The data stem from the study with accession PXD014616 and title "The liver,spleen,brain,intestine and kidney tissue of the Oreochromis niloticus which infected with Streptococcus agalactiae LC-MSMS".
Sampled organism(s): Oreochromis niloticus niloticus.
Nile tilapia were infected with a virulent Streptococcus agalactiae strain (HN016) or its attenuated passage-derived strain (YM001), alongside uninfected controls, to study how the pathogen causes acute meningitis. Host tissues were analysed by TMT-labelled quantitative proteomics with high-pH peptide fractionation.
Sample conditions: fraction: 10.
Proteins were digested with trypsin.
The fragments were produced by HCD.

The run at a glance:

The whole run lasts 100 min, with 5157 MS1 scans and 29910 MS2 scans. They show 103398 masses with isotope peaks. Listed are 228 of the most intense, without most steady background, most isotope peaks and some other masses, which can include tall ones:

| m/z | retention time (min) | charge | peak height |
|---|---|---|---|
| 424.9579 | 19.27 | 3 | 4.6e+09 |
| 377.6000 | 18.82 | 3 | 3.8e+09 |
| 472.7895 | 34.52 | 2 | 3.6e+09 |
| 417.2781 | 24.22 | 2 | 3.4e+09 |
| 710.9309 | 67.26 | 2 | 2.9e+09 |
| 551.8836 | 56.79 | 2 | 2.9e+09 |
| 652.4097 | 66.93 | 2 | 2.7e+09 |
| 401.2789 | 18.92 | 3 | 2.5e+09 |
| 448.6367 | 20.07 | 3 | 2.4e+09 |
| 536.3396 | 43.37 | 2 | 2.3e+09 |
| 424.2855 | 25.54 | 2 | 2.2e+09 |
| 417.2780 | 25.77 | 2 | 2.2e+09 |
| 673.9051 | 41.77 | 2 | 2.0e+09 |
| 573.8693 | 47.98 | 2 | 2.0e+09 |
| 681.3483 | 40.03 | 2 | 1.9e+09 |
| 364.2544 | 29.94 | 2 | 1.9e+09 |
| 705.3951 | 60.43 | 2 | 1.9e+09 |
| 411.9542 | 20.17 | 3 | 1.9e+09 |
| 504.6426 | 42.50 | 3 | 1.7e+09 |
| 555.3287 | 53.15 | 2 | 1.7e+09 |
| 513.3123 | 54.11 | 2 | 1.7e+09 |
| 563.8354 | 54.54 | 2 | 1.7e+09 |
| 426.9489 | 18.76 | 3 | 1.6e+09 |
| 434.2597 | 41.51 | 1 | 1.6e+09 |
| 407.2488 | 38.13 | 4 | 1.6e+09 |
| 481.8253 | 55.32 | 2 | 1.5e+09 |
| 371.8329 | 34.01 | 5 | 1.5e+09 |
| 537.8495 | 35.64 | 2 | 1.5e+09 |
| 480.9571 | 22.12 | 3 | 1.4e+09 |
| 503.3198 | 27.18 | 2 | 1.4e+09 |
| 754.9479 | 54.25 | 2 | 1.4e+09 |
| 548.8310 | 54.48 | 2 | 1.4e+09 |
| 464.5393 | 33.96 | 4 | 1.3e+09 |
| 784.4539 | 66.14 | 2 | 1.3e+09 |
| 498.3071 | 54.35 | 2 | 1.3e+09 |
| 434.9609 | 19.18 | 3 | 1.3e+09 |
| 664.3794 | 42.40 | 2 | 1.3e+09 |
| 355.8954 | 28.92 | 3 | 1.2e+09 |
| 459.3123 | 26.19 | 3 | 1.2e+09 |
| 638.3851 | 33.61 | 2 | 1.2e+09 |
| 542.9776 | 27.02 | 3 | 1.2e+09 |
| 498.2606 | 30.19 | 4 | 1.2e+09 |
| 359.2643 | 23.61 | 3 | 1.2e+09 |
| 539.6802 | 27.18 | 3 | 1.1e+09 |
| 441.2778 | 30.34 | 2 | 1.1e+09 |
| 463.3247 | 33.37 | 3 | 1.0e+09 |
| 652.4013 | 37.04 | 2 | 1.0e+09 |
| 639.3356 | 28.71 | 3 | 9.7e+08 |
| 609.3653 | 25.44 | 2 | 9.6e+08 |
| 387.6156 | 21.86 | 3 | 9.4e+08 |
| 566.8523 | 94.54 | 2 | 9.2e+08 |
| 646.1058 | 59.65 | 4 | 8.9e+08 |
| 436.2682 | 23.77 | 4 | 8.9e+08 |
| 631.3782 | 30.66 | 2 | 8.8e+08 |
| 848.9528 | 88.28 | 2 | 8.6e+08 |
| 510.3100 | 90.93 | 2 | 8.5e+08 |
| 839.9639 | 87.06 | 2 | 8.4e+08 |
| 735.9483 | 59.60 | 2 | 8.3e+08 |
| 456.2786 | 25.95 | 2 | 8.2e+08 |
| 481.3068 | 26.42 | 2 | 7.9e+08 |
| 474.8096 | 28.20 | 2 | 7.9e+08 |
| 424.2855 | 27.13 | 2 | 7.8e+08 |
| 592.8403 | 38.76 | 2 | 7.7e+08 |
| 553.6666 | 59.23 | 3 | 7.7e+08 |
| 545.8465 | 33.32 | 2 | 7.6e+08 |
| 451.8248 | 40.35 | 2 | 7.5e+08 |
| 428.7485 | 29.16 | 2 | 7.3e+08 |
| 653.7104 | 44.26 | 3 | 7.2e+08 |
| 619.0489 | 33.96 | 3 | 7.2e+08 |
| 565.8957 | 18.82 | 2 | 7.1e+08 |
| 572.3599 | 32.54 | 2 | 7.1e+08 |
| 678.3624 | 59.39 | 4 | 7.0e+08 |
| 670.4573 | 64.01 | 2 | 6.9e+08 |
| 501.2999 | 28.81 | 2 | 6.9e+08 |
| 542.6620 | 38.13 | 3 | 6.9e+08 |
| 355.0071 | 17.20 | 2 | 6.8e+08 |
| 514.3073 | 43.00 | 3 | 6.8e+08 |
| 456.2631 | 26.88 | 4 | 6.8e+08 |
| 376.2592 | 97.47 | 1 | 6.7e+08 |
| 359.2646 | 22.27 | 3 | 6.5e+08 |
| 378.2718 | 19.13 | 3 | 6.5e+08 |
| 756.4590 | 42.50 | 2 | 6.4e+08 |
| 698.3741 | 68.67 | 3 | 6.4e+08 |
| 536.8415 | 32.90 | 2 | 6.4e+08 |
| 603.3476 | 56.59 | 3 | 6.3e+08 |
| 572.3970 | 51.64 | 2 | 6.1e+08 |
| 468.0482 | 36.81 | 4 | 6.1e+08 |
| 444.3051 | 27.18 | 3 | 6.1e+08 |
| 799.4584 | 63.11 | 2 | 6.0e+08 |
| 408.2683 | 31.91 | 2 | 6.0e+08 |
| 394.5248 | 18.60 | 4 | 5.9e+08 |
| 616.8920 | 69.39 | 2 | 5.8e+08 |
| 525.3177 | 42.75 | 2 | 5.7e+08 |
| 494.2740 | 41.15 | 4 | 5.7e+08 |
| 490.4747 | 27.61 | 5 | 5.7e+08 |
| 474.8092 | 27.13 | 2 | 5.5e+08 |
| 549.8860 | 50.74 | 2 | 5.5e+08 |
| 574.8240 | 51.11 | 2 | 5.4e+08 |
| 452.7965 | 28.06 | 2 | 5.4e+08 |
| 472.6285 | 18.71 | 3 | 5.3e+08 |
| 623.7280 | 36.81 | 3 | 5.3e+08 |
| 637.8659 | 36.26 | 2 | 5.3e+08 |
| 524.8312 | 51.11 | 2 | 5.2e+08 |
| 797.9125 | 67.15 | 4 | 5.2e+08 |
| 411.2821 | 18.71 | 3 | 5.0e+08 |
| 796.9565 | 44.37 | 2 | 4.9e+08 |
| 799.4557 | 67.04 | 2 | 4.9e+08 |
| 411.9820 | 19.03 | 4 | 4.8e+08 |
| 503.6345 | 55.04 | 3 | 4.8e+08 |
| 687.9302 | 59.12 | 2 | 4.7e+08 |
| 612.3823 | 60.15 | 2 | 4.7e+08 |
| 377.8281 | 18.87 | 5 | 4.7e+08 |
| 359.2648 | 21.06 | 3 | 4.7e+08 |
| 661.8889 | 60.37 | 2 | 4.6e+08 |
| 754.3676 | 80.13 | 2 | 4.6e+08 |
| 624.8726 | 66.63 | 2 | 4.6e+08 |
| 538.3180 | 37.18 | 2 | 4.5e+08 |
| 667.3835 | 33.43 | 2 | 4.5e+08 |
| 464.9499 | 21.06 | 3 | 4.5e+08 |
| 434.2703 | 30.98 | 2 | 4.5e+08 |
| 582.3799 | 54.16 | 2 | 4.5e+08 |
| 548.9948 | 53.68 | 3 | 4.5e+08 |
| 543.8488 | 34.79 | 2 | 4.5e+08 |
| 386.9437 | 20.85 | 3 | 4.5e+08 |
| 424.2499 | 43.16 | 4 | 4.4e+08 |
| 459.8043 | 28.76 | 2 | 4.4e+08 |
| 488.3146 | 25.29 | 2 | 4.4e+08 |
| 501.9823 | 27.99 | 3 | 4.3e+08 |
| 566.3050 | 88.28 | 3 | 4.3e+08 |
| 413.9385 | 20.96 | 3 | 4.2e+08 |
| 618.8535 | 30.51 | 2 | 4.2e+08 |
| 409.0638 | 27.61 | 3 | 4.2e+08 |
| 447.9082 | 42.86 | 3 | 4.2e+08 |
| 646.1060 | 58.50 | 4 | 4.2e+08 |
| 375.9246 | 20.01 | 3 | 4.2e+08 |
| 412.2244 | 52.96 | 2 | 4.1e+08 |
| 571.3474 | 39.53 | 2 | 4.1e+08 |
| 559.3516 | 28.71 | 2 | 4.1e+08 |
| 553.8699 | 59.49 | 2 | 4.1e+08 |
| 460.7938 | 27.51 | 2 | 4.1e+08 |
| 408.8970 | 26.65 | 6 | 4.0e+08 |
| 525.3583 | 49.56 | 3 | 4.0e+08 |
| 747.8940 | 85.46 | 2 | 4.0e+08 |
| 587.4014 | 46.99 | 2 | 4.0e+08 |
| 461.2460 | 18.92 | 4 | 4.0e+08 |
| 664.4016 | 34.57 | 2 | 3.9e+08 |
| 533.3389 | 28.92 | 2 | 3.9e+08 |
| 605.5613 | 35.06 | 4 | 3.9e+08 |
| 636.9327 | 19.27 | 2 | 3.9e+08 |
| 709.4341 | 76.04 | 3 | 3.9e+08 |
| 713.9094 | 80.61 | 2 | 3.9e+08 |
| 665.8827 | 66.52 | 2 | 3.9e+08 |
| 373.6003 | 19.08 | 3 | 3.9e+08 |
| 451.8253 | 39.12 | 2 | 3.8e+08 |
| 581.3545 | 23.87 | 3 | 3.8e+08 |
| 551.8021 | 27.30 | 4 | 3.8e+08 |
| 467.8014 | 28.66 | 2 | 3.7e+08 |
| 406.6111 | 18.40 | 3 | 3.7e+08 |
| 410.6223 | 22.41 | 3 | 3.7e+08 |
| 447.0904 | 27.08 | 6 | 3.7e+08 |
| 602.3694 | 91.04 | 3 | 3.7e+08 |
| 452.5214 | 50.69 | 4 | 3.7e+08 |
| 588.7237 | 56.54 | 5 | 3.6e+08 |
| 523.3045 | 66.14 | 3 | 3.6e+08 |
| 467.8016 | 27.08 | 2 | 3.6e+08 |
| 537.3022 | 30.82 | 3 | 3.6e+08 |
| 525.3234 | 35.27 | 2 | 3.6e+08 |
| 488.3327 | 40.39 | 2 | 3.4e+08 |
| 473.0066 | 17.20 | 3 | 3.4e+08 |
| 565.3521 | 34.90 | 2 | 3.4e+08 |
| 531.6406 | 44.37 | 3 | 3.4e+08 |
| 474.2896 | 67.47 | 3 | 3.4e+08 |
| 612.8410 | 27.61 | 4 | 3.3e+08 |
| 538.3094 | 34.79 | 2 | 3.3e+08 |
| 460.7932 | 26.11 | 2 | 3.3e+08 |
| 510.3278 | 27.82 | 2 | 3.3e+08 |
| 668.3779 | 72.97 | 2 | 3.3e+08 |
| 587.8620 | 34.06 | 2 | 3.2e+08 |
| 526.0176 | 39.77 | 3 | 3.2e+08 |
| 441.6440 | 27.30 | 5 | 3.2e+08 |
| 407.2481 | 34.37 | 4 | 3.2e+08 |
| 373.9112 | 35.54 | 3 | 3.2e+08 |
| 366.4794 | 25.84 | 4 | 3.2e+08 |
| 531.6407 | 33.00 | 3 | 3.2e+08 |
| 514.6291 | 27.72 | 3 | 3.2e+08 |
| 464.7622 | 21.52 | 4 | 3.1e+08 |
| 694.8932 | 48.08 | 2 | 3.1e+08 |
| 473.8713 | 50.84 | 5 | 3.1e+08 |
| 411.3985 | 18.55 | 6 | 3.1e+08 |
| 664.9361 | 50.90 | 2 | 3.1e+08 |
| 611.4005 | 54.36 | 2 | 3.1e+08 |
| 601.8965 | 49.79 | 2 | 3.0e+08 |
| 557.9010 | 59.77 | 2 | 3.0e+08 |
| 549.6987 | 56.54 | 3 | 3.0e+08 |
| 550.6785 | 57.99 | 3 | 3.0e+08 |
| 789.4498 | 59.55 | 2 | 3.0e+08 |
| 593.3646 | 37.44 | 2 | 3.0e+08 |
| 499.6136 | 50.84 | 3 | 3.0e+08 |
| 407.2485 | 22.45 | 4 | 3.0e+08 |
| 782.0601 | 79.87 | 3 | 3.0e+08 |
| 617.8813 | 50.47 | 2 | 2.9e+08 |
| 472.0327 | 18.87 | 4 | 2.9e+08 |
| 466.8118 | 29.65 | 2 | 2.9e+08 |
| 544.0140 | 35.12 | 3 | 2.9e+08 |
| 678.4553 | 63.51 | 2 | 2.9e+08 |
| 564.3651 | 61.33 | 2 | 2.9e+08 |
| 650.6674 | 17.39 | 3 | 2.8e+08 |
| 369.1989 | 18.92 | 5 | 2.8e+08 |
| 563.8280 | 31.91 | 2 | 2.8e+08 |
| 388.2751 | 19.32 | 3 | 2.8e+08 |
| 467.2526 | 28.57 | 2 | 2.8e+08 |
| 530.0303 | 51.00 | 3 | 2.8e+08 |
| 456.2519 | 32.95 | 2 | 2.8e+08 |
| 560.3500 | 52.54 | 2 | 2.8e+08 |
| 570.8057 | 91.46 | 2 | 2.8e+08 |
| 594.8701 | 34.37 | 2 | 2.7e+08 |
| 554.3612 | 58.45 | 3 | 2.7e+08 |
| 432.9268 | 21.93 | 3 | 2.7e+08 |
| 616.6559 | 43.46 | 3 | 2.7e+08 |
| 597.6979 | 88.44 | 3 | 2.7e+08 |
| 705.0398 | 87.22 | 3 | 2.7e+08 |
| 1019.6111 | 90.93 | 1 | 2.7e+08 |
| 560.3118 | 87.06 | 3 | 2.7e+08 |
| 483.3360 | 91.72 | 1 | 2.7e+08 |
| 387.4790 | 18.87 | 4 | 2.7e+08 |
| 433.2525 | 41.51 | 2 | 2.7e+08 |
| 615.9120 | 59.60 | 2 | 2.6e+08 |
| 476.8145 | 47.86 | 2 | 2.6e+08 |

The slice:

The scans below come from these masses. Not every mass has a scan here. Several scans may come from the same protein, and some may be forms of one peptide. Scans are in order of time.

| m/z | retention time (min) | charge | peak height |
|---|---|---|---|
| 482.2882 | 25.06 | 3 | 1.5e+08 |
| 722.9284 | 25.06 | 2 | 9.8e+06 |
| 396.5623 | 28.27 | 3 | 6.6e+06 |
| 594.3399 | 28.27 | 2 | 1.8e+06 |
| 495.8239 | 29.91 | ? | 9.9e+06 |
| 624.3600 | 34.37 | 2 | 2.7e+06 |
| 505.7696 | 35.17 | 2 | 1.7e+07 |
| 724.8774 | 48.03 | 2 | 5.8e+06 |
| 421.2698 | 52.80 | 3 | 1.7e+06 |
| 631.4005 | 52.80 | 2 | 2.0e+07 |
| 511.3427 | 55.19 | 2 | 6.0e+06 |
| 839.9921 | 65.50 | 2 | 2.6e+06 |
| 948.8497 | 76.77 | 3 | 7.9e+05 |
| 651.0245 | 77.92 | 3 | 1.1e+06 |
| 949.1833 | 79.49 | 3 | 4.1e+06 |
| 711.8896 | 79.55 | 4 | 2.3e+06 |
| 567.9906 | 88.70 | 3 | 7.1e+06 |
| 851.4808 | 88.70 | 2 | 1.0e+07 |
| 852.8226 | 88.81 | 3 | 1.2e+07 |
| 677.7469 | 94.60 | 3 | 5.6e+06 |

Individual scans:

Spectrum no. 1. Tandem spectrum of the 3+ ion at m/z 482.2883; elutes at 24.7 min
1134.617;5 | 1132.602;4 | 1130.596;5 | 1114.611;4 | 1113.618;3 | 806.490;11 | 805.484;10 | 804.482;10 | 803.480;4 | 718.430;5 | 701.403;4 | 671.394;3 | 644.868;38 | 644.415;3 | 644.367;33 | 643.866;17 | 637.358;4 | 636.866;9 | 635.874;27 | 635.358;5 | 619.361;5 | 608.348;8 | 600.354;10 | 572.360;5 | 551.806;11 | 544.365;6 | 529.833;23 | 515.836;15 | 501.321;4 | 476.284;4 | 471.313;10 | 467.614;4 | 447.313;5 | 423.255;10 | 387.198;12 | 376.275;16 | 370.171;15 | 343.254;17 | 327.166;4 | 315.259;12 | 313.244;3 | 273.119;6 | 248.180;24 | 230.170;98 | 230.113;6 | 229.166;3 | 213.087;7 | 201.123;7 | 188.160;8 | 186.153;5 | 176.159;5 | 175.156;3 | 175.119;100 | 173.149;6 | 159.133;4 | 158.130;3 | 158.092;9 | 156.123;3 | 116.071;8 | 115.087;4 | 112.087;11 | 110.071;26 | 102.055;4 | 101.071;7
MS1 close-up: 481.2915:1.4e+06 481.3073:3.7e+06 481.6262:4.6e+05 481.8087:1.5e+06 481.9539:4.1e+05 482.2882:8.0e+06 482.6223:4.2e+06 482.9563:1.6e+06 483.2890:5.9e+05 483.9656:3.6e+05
Explained peaks:
- 101.07: Q immonium
- 102.06: E immonium
- 112.09: R-17 immonium
- 158.09: y1-17
- 175.12: y1
- 230.17: tag ion
- 273.12: y2-17
- 315.26: a1
- 343.25: b1
- 370.17: y3-17
- 387.20: y3
- 423.26: y5(2+)
- 471.31: b2
- 476.28: p-18(3+)
- 529.83: b5(2+)
- 551.81: y7(2+)
- 572.36: a3
- 600.35: b3
- 635.87: b7(2+)
- 671.39: internal-TK[TMT6plex]PD
- 701.40: b4
Best match: [TMT6plex]-LQETK[TMT6plex]PDR
Posterior probability: 0.99

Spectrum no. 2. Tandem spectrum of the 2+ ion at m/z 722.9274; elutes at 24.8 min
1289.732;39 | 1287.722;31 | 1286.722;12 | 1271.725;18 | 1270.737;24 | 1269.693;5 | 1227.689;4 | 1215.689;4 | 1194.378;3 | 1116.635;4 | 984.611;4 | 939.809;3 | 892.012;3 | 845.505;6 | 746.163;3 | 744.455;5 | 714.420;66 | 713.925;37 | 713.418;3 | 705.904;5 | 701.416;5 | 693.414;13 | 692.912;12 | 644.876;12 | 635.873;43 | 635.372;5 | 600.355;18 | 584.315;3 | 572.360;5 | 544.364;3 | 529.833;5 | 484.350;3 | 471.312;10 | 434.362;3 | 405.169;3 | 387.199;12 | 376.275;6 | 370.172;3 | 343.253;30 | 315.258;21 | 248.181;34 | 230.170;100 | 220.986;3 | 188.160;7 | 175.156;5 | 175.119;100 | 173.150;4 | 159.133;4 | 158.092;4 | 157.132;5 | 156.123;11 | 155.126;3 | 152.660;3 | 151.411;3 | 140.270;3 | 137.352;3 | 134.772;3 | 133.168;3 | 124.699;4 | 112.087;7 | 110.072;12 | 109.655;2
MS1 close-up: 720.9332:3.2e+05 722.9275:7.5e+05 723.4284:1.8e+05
The same neutral mass as scan 1, at another charge and at about the same time. Recurring here: that scan's b1, b2, b3, b5(2+), b7(2+), y1 and y3.
Explained peaks:
- 112.09: R-17 immonium
- 158.09: y1-17
- 175.12: y1
- 230.17: tag ion
- 315.26: a1
- 343.25: b1
- 370.17: y3-17
- 387.20: y3
- 471.31: b2
- 529.83: b5(2+)
- 572.36: a3
- 600.36: b3
- 635.87: b7(2+)
- 713.93: p-18(2+)
- 714.42: p-17(2+)
- 744.46: y4
- 845.51: y5
- 1270.74: b7
Best match: [TMT6plex]-LQETK[TMT6plex]PDR
Posterior probability: 0.98

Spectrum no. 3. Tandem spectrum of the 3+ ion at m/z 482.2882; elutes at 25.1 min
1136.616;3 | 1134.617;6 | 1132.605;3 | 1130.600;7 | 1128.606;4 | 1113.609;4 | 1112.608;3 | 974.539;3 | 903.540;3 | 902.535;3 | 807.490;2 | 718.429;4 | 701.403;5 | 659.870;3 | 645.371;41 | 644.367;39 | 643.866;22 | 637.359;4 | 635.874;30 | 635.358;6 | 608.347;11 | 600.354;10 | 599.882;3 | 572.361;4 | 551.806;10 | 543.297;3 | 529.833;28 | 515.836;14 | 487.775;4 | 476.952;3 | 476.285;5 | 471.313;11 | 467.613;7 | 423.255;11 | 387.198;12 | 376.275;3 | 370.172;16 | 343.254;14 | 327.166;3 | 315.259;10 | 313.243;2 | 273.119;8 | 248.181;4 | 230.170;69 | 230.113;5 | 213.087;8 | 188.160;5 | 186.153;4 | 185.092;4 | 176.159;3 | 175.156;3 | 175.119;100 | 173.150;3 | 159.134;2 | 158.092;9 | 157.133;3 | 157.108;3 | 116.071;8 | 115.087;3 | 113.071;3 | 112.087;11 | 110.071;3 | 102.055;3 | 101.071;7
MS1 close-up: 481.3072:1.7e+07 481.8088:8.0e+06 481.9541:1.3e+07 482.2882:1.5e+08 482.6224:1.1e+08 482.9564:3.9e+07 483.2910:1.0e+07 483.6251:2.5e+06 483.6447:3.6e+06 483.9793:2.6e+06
Same precursor as scan 1 and at about the same time. The peaks in common include scan 1's b3, b4, b5(2+), b7(2+), y1, y3, y5(2+) and y7(2+).
Explained peaks:
- 101.07: Q immonium
- 102.06: E immonium
- 112.09: R-17 immonium
- 157.11: y1-18
- 158.09: y1-17
- 175.12: y1
- 185.09: internal-PD-28
- 213.09: internal-PD
- 230.17: tag ion
- 273.12: y2-17
- 315.26: a1
- 343.25: b1
- 370.17: y3-17
- 387.20: y3
- 423.26: y5(2+)
- 471.31: b2
- 476.29: p-18(3+)
- 487.78: y6(2+)
- 529.83: b5(2+)
- 543.30: y7-17(2+)
- 551.81: y7(2+)
- 572.36: a3
- 600.35: b3
- 635.87: b7(2+)
- 701.40: b4
- 974.54: y6
Best match: [TMT6plex]-LQETK[TMT6plex]PDR
Posterior probability: 0.99

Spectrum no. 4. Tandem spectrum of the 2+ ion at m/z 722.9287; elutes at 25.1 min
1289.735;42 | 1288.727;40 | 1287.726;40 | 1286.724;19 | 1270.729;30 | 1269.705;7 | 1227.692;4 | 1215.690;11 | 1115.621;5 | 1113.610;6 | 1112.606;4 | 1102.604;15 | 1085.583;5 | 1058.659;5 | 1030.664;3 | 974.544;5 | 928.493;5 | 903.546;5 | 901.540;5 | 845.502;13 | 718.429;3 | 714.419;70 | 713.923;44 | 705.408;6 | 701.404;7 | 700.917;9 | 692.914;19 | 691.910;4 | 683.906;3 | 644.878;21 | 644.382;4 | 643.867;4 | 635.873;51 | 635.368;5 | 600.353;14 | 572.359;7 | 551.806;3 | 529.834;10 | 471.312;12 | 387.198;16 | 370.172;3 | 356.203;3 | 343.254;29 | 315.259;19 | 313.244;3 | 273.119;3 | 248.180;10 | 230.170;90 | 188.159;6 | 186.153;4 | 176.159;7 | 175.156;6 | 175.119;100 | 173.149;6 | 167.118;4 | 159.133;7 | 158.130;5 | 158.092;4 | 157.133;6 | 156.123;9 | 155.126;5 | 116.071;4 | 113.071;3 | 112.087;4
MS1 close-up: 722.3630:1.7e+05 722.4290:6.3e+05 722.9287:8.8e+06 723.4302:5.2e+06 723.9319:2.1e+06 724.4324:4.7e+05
Same neutral mass as scan 3, in a different charge state and at about the same time. Shared peaks include scan 3's b3, b4, b5(2+), b7(2+), y1, y3, y6 and y7(2+).
Explained peaks:
- 112.09: R-17 immonium
- 158.09: y1-17
- 175.12: y1
- 230.17: tag ion
- 273.12: y2-17
- 315.26: a1
- 343.25: b1
- 370.17: y3-17
- 387.20: y3
- 471.31: b2
- 529.83: b5(2+)
- 551.81: y7(2+)
- 572.36: a3
- 600.35: b3
- 635.87: b7(2+)
- 701.40: b4
- 713.92: p-18(2+)
- 714.42: p-17(2+)
- 845.50: y5
- 974.54: y6
- 1030.66: a5
- 1058.66: b5
- 1085.58: y7-17
- 1102.60: y7
- 1270.73: b7
Best match: [TMT6plex]-LQETK[TMT6plex]PDR
Posterior probability: 0.99

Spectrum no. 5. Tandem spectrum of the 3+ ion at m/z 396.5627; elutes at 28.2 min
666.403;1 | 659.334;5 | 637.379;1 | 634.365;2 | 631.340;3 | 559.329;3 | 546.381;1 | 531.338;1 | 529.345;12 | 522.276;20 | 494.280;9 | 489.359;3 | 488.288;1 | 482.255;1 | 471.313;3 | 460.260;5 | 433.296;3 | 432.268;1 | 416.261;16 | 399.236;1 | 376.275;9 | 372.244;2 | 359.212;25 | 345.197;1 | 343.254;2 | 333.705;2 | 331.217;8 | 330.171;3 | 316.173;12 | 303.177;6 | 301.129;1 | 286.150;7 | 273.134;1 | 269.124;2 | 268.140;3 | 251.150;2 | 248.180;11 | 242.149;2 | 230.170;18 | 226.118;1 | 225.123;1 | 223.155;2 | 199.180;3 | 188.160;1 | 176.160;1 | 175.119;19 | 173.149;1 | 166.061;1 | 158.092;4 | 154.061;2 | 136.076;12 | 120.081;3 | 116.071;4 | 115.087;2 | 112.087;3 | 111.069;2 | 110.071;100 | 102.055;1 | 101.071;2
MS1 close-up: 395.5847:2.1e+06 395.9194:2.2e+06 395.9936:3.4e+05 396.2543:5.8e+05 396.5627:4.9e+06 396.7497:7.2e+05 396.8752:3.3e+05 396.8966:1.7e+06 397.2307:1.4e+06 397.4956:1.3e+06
Explained peaks:
- 101.07: Q immonium
- 102.06: E immonium
- 110.07: H immonium
- 112.09: R-17 immonium
- 136.08: Y immonium
- 158.09: y1-17
- 175.12: y1
- 223.16: internal-HL-28
- 230.17: tag ion
- 242.15: internal-IQ
- 251.15: internal-HL
- 273.13: internal-YH-28
- 286.15: y2-17
- 301.13: internal-YH
- 303.18: y2
- 330.17: b3(2+)
- 331.22: a1
- 333.71: y5(2+)
- 359.21: b1
- 399.24: y3-17
- 416.26: y3
- 494.28: a2
- 522.28: b2
- 529.35: y4
- 631.34: a3
- 659.33: b3
- 666.40: y5
Best match: [TMT6plex]-EYHLIQR
Posterior probability: 0.99

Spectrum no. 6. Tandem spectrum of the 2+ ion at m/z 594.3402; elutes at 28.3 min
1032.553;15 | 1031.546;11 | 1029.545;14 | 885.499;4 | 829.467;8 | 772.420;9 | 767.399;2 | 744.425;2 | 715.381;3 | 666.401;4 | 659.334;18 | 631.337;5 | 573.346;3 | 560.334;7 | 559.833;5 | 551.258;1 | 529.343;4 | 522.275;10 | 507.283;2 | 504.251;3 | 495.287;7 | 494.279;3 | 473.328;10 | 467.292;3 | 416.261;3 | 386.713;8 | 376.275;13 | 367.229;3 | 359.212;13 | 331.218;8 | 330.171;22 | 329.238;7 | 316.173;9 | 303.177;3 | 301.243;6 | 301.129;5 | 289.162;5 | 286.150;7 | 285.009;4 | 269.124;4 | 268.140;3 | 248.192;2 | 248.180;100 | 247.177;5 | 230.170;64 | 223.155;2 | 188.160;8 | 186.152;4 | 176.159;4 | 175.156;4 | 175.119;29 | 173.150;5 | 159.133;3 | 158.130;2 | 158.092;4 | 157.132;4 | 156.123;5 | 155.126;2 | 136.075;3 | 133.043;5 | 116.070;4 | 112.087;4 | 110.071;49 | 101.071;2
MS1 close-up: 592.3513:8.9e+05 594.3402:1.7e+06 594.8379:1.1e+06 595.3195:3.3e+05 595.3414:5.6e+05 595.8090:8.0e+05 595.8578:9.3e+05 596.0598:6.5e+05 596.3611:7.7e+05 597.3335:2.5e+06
Same neutral mass as scan 5, at another charge and at about the same time. Recurring here: that scan's b1, b2, b3, y1, y2, y3, y4 and y5.
Explained peaks:
- 101.07: Q immonium
- 110.07: H immonium
- 112.09: R-17 immonium
- 136.08: Y immonium
- 158.09: y1-17
- 175.12: y1
- 230.17: tag ion
- 286.15: y2-17
- 303.18: y2
- 331.22: a1
- 359.21: b1
- 386.71: b4(2+)
- 416.26: y3
- 494.28: a2
- 507.28: b6(2+)
- 522.28: b2
- 529.34: y4
- 631.34: a3
- 659.33: b3
- 666.40: y5
- 744.43: a4
- 772.42: b4
- 829.47: y6
- 885.50: b5
Best match: [TMT6plex]-EYHLIQR
Posterior probability: 0.99

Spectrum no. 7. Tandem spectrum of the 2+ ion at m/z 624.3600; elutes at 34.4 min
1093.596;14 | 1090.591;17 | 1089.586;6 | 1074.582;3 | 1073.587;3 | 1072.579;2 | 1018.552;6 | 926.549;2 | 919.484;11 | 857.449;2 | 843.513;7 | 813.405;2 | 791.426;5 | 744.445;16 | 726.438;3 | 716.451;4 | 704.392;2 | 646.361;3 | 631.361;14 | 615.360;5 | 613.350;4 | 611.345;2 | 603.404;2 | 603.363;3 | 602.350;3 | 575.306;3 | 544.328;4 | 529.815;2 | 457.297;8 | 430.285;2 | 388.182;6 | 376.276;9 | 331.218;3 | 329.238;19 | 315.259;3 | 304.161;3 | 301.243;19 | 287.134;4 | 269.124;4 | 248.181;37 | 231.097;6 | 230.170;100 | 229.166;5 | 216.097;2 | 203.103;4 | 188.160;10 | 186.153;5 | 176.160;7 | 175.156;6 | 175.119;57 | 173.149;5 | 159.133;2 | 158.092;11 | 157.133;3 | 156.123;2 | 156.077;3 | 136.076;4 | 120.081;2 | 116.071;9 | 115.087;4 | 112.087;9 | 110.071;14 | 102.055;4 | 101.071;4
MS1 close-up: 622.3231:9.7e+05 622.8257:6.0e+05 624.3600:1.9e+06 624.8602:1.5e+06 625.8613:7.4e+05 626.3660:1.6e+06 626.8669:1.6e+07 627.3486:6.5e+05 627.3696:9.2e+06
Explained peaks:
- 101.07: Q immonium
- 102.06: E immonium
- 112.09: R-17 immonium
- 158.09: y1-17
- 175.12: y1
- 230.17: tag ion
- 287.13: y2-17
- 301.24: a1
- 304.16: y2
- 329.24: b1
- 388.18: y3-17
- 457.30: b2
- 544.33: b3
- 603.36: a4
- 613.35: b4-18
- 615.36: p-18(2+)
- 631.36: b4
- 704.39: y6
- 716.45: a5
- 726.44: b5-18
- 744.45: b5
- 791.43: y7
- 843.51: b6
- 919.48: y8
- 926.55: b7-18
Best match: [TMT6plex]-VQSSLVTER
Posterior probability: 0.99

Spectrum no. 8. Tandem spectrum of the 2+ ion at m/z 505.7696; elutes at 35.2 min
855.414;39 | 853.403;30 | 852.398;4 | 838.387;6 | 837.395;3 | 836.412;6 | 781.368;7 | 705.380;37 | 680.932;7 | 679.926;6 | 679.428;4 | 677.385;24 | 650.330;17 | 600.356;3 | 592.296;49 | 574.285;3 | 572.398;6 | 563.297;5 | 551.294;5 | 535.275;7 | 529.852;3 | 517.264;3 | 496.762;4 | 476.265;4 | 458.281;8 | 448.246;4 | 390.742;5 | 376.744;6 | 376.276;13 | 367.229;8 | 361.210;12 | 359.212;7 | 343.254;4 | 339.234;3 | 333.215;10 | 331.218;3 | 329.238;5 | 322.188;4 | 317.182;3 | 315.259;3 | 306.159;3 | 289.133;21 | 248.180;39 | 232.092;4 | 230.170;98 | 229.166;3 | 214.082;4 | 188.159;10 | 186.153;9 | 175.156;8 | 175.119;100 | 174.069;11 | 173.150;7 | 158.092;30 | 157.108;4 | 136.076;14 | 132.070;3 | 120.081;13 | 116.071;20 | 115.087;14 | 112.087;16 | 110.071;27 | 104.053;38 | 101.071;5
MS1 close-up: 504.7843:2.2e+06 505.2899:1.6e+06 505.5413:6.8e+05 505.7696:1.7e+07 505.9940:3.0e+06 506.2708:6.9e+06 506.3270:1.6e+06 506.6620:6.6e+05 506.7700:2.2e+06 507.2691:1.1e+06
Explained peaks:
- 104.05: M immonium
- 112.09: R-17 immonium
- 157.11: y1-18
- 158.09: y1-17
- 175.12: y1
- 214.08: internal-SSG-18
- 230.17: tag ion
- 232.09: internal-SSG
- 289.13: y2-17
- 306.16: y2
- 333.22: a1
- 361.21: b1
- 448.25: b2
- 476.27: y4
- 496.76: p-18(2+)
- 517.26: b3-18
- 535.28: b3
- 563.30: y5
- 574.29: b4-18
- 592.30: b4
- 650.33: y6
- 677.39: a5
- 705.38: b5
Best match: [TMT6plex]-MSSGLMR
Posterior probability: 0.99

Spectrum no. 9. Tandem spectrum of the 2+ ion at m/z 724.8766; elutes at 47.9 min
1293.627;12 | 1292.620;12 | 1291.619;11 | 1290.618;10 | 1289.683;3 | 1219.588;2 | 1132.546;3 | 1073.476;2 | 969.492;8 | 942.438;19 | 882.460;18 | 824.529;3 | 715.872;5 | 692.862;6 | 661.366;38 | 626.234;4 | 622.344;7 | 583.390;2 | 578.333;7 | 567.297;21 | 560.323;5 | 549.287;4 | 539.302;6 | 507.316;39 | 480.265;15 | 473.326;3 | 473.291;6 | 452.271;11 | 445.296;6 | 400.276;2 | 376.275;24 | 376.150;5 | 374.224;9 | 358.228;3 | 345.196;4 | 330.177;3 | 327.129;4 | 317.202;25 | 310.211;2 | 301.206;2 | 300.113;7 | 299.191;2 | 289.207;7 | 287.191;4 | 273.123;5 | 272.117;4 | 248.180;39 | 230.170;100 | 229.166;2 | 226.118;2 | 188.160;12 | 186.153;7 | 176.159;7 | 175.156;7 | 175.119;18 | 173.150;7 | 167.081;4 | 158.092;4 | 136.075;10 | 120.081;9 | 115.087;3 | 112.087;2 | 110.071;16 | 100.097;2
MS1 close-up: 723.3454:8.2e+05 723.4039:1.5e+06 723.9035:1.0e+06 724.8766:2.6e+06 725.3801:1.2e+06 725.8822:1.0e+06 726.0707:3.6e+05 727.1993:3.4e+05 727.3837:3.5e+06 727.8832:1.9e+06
Explained peaks:
- 136.08: Y immonium
- 230.17: tag ion
- 289.21: a1
- 317.20: b1
- 376.15: internal-PYD
- 376.28: y1
- 452.27: a2
- 480.27: b2
- 507.32: y2
- 539.30: a3
- 549.29: b3-18
- 567.30: b3
- 622.34: y3
- 715.87: p-18(2+)
- 882.46: y5
- 942.44: b6
- 969.49: y6
- 1073.48: b7
- 1132.55: y7
Best match: [TMT6plex]-SYSPYDMK[TMT6plex]
Posterior probability: 0.99

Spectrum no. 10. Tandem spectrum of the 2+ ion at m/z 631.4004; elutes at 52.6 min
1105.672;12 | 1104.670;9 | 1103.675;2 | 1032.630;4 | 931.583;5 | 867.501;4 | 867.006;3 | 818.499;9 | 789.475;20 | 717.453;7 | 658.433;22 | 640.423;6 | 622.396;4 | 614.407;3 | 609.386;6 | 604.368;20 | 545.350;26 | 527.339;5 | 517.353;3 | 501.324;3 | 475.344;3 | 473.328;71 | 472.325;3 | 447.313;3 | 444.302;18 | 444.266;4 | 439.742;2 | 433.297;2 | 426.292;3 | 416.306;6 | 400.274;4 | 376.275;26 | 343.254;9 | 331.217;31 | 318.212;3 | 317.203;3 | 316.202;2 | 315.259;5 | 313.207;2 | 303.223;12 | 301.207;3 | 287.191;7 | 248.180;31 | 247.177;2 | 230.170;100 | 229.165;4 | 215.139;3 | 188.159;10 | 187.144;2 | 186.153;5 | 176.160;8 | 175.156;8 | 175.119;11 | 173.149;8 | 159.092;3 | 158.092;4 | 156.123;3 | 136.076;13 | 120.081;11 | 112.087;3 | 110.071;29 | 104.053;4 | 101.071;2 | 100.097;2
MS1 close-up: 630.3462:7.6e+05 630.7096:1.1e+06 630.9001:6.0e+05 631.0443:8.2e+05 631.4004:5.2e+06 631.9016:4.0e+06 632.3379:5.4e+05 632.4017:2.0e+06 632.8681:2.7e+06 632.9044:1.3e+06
Explained peaks:
- 104.05: M immonium
- 187.14: internal-IT-28
- 215.14: internal-IT
- 230.17: tag ion
- 303.22: a1
- 331.22: b1
- 376.28: y1
- 416.31: a2
- 426.29: b2-18
- 444.30: b2
- 473.33: y2
- 517.35: a3
- 527.34: b3-18
- 545.35: b3
- 604.37: y3
- 622.40: p-18(2+)
- 640.42: b4-18
- 658.43: b4
- 717.45: y4
- 789.48: b5
- 818.50: y5
- 931.58: y6
Best match: [TMT6plex]-TITIMPK[TMT6plex]
Posterior probability: 0.99

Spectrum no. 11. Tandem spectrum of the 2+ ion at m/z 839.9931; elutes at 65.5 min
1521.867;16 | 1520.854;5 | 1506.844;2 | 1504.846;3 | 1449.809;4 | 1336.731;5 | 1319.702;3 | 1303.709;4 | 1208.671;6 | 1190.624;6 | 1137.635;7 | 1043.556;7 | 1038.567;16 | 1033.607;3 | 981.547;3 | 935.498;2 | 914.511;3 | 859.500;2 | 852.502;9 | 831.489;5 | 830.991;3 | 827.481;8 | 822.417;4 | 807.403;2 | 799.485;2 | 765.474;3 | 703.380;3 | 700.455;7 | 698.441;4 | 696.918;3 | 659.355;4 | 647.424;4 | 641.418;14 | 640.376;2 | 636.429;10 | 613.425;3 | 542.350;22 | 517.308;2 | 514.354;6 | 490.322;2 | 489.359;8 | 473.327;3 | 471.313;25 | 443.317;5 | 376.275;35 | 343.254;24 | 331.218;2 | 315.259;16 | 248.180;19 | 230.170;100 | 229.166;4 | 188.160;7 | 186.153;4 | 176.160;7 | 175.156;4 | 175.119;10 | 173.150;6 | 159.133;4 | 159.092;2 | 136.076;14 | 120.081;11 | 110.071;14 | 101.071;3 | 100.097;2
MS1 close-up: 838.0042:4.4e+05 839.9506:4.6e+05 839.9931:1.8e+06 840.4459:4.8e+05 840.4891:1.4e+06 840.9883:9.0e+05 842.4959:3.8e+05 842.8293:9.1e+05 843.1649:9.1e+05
Explained peaks:
- 101.07: Q immonium
- 120.08: F immonium
- 230.17: tag ion
- 315.26: a1
- 343.25: b1
- 376.28: y1
- 443.32: a2
- 471.31: b2
- 489.36: y2
- 514.35: a3
- 542.35: b3
- 613.43: a4
- 636.43: y3
- 641.42: b4
- 698.44: b5
- 765.47: y4
- 799.49: a6
- 827.48: b6
- 830.99: p-18(2+)
- 831.49: p-18(2+) M+1
- 852.50: y5
- 914.51: b7
- 981.55: y6
- 1038.57: y7
- 1043.56: b8
- 1137.64: y8
- 1190.62: b9
- 1208.67: y9
- 1303.71: b10
- 1319.70: y10-17
- 1336.73: y10
Best match: [TMT6plex]-LQAVGESEFLK[TMT6plex]
Posterior probability: 0.99

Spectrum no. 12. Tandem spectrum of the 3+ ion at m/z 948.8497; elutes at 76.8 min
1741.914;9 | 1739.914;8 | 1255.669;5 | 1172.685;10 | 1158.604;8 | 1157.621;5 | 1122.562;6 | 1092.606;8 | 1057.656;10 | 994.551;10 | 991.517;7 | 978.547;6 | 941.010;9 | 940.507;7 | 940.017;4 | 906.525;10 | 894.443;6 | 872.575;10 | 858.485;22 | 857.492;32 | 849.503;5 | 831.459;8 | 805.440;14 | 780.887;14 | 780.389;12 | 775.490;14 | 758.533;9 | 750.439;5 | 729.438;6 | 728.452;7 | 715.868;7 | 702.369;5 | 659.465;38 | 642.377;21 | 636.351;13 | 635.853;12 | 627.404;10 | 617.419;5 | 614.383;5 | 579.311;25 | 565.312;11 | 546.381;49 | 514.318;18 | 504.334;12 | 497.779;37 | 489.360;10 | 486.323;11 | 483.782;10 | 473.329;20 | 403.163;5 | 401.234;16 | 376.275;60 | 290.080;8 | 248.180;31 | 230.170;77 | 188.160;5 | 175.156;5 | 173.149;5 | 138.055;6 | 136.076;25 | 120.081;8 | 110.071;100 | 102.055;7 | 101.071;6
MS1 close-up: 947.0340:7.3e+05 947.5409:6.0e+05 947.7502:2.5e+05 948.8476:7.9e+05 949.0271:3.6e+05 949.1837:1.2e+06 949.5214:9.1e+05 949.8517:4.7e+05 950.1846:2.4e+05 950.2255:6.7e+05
Explained peaks:
- 101.07: Q immonium
- 102.06: E immonium
- 110.07: H immonium
- 136.08: Y immonium
- 230.17: tag ion
- 290.08: internal-C[Carbamidomethyl]E
- 376.28: y1
- 401.23: b2
- 403.16: internal-IC[Carbamidomethyl]E
- 486.32: a3
- 489.36: y2
- 497.78: b7(2+)
- 514.32: b3
- 546.38: y3
- 579.31: b8(2+)
- 627.40: b4
- 635.85: b9(2+)
- 636.35: b9(2+) M+1
- 659.47: y4
- 715.87: b10(2+)
- 728.45: b5
- 758.53: y5
- 780.39: b11(2+)
- 780.89: b11(2+) M+1
- 857.49: b6
- 872.58: y6
- 894.44: b13(2+)
- 994.55: b7
- 1057.66: y8
- 1157.62: b8
- 1172.69: y9
Best match: [TMT6plex]-NGLLTEHYIC[Carbamidomethyl]EIN[Deamidated]GQNVIGLK[TMT6plex]
Posterior probability: 0.99

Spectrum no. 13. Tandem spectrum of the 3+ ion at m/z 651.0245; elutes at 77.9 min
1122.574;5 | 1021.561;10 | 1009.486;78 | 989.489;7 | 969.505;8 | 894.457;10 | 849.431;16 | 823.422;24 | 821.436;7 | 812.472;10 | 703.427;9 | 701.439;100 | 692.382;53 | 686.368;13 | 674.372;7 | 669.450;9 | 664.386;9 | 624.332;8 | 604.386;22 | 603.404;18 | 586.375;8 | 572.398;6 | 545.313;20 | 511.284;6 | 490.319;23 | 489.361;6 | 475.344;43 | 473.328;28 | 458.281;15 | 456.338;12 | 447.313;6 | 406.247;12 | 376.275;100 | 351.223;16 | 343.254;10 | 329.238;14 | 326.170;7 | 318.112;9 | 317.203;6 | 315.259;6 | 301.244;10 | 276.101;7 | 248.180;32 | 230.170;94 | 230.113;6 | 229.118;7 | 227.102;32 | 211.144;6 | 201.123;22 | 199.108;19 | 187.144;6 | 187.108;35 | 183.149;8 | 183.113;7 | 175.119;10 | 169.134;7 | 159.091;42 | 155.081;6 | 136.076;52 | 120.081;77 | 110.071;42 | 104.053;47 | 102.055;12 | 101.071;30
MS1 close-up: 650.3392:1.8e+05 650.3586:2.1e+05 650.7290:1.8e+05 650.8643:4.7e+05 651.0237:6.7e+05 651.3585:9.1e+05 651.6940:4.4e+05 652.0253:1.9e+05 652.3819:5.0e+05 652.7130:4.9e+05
Explained peaks:
- 101.07: Q immonium
- 102.06: E immonium
- 104.05: M immonium
- 120.08: F immonium
- 199.11: internal-PE-28
- 201.12: internal-DI-28
- 227.10: internal-PE
- 229.12: internal-DI
- 230.17: tag ion
- 301.24: a1
- 318.11: internal-MAD
- 326.17: internal-PEV
- 329.24: b1
- 351.22: y4(2+)
- 376.28: y1
- 406.25: y5-18(2+)
- 458.28: b2
- 475.34: y2
- 545.31: b3
- 586.38: y3-18
- 604.39: y3
- 664.39: a4
- 674.37: b4-18
- 692.38: b4
- 701.44: y4
- 812.47: y5-17
- 823.42: b5
- 894.46: b6
- 1009.49: b7
- 1122.57: b8
Best match: [TMT6plex]-VESFMADIQPEVK[TMT6plex]
Posterior probability: 0.99

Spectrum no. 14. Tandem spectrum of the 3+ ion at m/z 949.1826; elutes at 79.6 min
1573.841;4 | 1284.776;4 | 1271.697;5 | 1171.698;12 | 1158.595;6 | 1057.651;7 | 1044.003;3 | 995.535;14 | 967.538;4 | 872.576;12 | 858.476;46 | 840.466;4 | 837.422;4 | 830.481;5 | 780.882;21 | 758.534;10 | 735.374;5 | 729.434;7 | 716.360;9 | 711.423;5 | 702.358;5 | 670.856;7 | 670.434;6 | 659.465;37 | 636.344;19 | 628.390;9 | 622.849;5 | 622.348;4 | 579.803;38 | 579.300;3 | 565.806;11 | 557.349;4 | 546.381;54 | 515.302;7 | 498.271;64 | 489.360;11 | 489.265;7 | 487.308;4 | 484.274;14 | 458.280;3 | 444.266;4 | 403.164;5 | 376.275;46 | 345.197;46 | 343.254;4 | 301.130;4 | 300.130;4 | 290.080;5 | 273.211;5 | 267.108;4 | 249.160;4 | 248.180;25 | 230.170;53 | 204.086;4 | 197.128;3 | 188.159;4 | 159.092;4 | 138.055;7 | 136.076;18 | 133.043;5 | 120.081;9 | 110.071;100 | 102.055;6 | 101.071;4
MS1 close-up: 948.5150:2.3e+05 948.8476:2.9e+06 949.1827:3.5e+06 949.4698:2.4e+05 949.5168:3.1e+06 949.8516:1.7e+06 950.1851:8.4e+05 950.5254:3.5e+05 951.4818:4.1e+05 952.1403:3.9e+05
Explained peaks:
- 101.07: Q immonium
- 102.06: E immonium
- 110.07: H immonium
- 133.04: C(cam) immonium
- 136.08: Y immonium
- 230.17: tag ion
- 267.11: internal-EH
- 290.08: internal-C[Carbamidomethyl]E
- 300.13: internal-NGQ
- 301.13: internal-HY
- 345.20: b1
- 376.28: y1
- 403.16: internal-IC[Carbamidomethyl]E
- 487.31: a3
- 489.27: b7-18(2+)
- 489.36: y2
- 498.27: b7(2+)
- 515.30: b3
- 546.38: y3
- 579.80: b8(2+)
- 628.39: b4
- 636.34: b9(2+)
- 659.47: y4
- 711.42: b5-18
- 716.36: b10(2+)
- 729.43: b5
- 758.53: y5
- 780.88: b11(2+)
- 830.48: a6
- 837.42: b12(2+)
- 840.47: b6-18
- 858.48: b6
- 872.58: y6
- 967.54: a7
- 995.54: b7
- 1044.00: b16(2+)
- 1057.65: y8
- 1158.60: b8
- 1171.70: y9
- 1284.78: y10
Best match: [TMT6plex]-N[Deamidated]GLLTEHYIC[Carbamidomethyl]EINGQNVIGLK[TMT6plex] as its M+1 isotope
Posterior probability: 0.90

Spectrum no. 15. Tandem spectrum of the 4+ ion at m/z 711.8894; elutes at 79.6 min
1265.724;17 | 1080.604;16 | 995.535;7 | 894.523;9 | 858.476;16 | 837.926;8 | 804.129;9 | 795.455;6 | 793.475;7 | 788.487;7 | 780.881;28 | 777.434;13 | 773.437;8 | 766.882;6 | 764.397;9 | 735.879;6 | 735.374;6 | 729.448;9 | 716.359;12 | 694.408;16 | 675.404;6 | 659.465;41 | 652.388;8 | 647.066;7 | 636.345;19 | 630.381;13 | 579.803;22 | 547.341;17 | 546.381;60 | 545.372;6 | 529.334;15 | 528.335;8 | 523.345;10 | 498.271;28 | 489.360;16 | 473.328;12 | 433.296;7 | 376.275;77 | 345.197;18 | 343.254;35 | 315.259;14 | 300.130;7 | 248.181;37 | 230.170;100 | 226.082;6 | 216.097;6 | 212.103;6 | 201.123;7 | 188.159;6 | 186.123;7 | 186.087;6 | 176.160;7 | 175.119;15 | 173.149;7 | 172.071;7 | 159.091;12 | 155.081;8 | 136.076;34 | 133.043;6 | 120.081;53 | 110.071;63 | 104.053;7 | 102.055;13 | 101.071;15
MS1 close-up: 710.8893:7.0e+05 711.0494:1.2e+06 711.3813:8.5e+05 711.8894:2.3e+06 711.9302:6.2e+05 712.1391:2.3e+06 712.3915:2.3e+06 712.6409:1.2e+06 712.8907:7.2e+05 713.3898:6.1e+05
The same neutral mass as scan 12, in a different charge state, but 3 min later. A modification may sit on another residue here, which would move the fragments between the two sites. Recurring here: that scan's y1, y2, y3 and y4.
Explained peaks:
- 101.07: Q immonium
- 102.06: E immonium
- 110.07: H immonium
- 133.04: C(cam) immonium
- 136.08: Y immonium
- 172.07: internal-NG
- 186.09: internal-GQ
- 230.17: tag ion
- 300.13: internal-NGQ
- 345.20: b1
- 376.28: y1
- 489.36: y2
- 498.27: b7(2+)
- 529.33: y8(2+)
- 546.38: y3
- 579.80: b8(2+)
- 636.35: b9(2+)
- 659.47: y4
- 716.36: b10(2+)
- 780.88: b11(2+)
- 858.48: b6
- 995.54: b7
Best match: [TMT6plex]-N[Deamidated]GLLTEHYIC[Carbamidomethyl]EINGQNVIGLK[TMT6plex]
Posterior probability: 0.99

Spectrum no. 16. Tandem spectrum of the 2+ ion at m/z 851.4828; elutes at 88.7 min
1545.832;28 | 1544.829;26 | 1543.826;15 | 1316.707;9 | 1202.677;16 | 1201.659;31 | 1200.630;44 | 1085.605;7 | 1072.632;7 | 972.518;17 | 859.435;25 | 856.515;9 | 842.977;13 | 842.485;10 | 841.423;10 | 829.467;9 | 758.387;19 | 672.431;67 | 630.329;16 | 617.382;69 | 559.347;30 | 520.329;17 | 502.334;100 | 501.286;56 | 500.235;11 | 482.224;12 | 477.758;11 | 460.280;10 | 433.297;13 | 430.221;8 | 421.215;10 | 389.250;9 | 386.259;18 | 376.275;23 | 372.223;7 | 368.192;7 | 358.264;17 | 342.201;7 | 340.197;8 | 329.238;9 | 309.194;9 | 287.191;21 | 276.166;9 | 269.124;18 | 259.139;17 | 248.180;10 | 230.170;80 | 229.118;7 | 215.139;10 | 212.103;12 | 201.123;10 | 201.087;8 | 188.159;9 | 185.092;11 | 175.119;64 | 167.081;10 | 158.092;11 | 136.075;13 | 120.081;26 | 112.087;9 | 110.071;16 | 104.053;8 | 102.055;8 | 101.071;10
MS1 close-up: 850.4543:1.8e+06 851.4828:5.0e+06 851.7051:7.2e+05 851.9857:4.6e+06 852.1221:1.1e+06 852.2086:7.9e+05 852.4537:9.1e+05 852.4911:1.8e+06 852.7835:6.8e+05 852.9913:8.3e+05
Explained peaks:
- 101.07: Q immonium
- 102.06: E immonium
- 112.09: R-17 immonium
- 158.09: y1-17
- 175.12: y1
- 201.12: internal-ID-28
- 215.14: internal-TI
- 229.12: internal-ID
- 230.17: tag ion
- 259.14: y2-17
- 276.17: y2
- 287.19: b1
- 342.20: internal-IID
- 358.26: a2
- 372.22: y3-17
- 386.26: b2
- 389.25: y3
- 501.29: b3
- 502.33: y4
- 630.33: b4
- 758.39: b5
- 841.42: b6-18
- 859.44: b6
- 972.52: b7
- 1072.63: y9
- 1085.61: b8
- 1200.63: b9
- 1316.71: y11
Best match: [TMT6plex]-GVDEQTIIDILTR
Posterior probability: 0.99

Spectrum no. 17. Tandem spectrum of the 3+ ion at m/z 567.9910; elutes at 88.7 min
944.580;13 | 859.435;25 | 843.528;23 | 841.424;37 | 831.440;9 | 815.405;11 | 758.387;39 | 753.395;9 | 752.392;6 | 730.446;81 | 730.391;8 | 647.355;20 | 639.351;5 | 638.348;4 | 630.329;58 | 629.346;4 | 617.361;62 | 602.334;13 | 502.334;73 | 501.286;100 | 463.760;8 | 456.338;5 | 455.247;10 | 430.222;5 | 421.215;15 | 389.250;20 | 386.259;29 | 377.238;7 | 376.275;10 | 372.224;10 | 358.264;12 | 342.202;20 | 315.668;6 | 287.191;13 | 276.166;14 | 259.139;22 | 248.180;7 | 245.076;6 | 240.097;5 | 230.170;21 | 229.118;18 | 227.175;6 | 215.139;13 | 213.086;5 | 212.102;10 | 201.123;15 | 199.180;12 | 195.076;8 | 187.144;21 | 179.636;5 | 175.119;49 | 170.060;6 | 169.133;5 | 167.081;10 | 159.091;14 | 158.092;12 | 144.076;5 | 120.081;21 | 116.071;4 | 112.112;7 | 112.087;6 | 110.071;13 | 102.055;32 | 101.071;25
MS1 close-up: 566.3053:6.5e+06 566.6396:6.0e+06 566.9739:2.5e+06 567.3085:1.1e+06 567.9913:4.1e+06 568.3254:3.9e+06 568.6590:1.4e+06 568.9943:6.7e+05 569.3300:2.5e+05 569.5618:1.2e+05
The same neutral mass as scan 16, in a different charge state and at about the same time. The peaks in common include scan 16's b3, b4, b5, b6, y1, y2, y3 and y4.
Explained peaks:
- 101.07: Q immonium
- 102.06: E immonium
- 112.09: R-17 immonium
- 158.09: y1-17
- 175.12: y1
- 187.14: internal-TI-28
- 199.18: internal-II-28
- 201.12: internal-ID-28
- 215.14: internal-TI
- 227.18: internal-II
- 229.12: internal-ID
- 230.17: tag ion
- 245.08: internal-DE
- 259.14: y2-17
- 276.17: y2
- 287.19: b1
- 342.20: internal-IID
- 358.26: a2
- 372.22: y3-17
- 386.26: b2
- 389.25: y3
- 501.29: b3
- 502.33: y4
- 602.33: a4
- 617.36: y5
- 630.33: b4
- 730.39: a5
- 730.45: y6
- 758.39: b5
- 831.44: a6
- 841.42: b6-18
- 843.53: y7
- 859.44: b6
- 944.58: y8
Best match: [TMT6plex]-GVDEQTIIDILTR
Posterior probability: 0.99

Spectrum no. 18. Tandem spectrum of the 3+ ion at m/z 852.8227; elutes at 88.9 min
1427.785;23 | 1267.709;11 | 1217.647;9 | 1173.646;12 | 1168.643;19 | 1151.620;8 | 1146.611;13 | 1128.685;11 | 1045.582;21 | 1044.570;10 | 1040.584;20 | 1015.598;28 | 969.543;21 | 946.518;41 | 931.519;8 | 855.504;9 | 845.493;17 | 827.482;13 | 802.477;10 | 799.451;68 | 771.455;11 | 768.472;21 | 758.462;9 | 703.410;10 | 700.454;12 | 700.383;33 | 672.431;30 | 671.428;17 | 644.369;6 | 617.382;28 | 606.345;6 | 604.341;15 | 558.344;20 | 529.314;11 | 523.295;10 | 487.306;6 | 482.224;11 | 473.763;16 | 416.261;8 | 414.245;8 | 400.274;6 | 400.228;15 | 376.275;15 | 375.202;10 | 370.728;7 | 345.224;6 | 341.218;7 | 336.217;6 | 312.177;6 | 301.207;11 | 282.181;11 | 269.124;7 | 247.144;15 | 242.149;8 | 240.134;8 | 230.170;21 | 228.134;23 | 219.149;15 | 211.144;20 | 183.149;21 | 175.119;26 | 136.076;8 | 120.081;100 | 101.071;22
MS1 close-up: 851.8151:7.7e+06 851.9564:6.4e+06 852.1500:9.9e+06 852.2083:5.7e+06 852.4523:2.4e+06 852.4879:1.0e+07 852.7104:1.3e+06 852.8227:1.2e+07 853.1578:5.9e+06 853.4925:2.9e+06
Explained peaks:
- 101.07: Q immonium
- 120.08: F immonium
- 175.12: y1
- 219.15: internal-VF-28
- 228.13: internal-VQ
- 230.17: tag ion
- 240.13: internal-PAA
- 242.15: internal-QL
- 247.14: internal-VF
- 301.21: b1
- 341.22: internal-VQL
- 345.22: y3
- 375.20: internal-FVQ
- 416.26: y4
- 529.31: b3
- 700.38: b5
- 768.47: y8
- 771.46: a6
- 799.45: b6
- 855.50: y9
- 946.52: b7
- 969.54: y10
- 1040.58: y11
- 1045.58: b8
- 1151.62: y12-17
- 1168.64: y12
- 1173.65: b9
- 1267.71: y13
Best match: [TMT6plex]-AIDNGVFVQLVQANSPAALAGLR as its M+3 isotope
Posterior probability: 0.99

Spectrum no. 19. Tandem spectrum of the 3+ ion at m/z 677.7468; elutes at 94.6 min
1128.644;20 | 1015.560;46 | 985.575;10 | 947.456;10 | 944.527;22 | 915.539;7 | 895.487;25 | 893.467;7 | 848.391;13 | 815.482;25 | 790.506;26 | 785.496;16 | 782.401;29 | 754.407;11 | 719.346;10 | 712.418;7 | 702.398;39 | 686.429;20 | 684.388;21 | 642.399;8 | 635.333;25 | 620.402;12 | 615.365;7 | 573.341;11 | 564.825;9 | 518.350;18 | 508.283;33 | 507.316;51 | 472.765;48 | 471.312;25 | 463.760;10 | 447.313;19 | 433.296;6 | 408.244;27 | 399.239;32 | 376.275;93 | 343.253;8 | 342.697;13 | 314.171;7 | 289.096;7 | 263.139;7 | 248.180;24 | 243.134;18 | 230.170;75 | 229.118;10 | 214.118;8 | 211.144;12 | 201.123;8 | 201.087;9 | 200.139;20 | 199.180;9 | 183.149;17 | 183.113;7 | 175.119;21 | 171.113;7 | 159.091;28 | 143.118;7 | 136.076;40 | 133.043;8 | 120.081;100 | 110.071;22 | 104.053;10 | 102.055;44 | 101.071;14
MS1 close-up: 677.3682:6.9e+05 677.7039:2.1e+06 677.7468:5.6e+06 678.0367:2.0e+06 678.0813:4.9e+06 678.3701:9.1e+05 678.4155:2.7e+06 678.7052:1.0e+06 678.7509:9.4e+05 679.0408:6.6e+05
Explained peaks:
- 102.06: E immonium
- 104.05: M immonium
- 230.17: tag ion
- 314.17: internal-LEA
- 376.28: y1
- 471.31: b3
- 507.32: y2
- 615.37: b5
- 620.40: y3
- 684.39: b6-18
- 702.40: b6
- 790.51: y5
- 815.48: b7
- 944.53: b8
- 1015.56: b9
- 1128.64: b10
Best match: [TMT6plex]-GALSGSLEALILGLMK[TMT6plex]
Posterior probability: 0.99

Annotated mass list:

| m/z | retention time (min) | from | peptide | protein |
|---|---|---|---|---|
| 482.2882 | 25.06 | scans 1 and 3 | [TMT6plex]-LQETK[TMT6plex]PDR | TPT1 |
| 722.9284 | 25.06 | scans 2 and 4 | [TMT6plex]-LQETK[TMT6plex]PDR | TPT1 |
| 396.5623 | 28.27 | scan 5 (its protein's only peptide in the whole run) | [TMT6plex]-EYHLIQR | C-type lectin domain-containing protein (A0A669DGA1) (rests on one peptide) |
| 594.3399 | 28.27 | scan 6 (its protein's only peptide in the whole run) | [TMT6plex]-EYHLIQR | C-type lectin domain-containing protein (A0A669DGA1) (rests on one peptide) |
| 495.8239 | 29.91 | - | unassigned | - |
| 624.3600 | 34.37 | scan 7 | [TMT6plex]-VQSSLVTER | HIP1 |
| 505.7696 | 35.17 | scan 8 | [TMT6plex]-MSSGLMR | sdcbp2 |
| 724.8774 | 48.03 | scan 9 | [TMT6plex]-SYSPYDMK[TMT6plex] | ANXA2 |
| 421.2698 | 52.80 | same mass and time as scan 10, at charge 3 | [TMT6plex]-TITIMPK[TMT6plex] | sdcbp2 |
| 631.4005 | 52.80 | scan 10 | [TMT6plex]-TITIMPK[TMT6plex] | sdcbp2 |
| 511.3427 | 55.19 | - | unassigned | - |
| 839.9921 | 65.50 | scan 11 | [TMT6plex]-LQAVGESEFLK[TMT6plex] | HIP1 |
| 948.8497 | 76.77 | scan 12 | [TMT6plex]-NGLLTEHYIC[Carbamidomethyl]EIN[Deamidated]GQNVIGLK[TMT6plex] | sdcbp2 |
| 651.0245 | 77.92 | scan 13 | [TMT6plex]-VESFMADIQPEVK[TMT6plex] | TPT1 |
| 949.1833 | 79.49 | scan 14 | [TMT6plex]-N[Deamidated]GLLTEHYIC[Carbamidomethyl]EINGQNVIGLK[TMT6plex] as its M+1 isotope | sdcbp2 |
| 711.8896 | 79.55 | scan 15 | [TMT6plex]-N[Deamidated]GLLTEHYIC[Carbamidomethyl]EINGQNVIGLK[TMT6plex] | sdcbp2 |
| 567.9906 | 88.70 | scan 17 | [TMT6plex]-GVDEQTIIDILTR | ANXA2 |
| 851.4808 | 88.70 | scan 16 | [TMT6plex]-GVDEQTIIDILTR | ANXA2 |
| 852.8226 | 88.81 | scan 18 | [TMT6plex]-AIDNGVFVQLVQANSPAALAGLR as its M+3 isotope | sdcbp2 |
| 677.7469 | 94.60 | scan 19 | [TMT6plex]-GALSGSLEALILGLMK[TMT6plex] | ANXA2 |

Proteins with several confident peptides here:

- Scans 1, 2, 3, 4 and 13: 2 peptides of Translationally-controlled tumor protein homolog (TPT1, A0A669E4T6). These scans cover residues 101-121 of its 205 residues.
- Scans 7 and 11: 2 peptides of Huntingtin-interacting protein 1 (HIP1, A0A669BYY4). These scans cover residues 414-424 and 591-599 of its 1050 residues.
- Scans 8, 10, 12, 14, 15 and 18: 4 peptides of Syndecan binding protein (syntenin) 2 (sdcbp2, I3IZL9). These scans cover residues 137-159, 236-256, 272-278 and 288-294 of its 304 residues.
- Scans 9, 16, 17 and 19: 3 peptides of Annexin (ANXA2, A0A669F038). These scans cover residues 49-61, 88-103 and 233-240 of its 411 residues.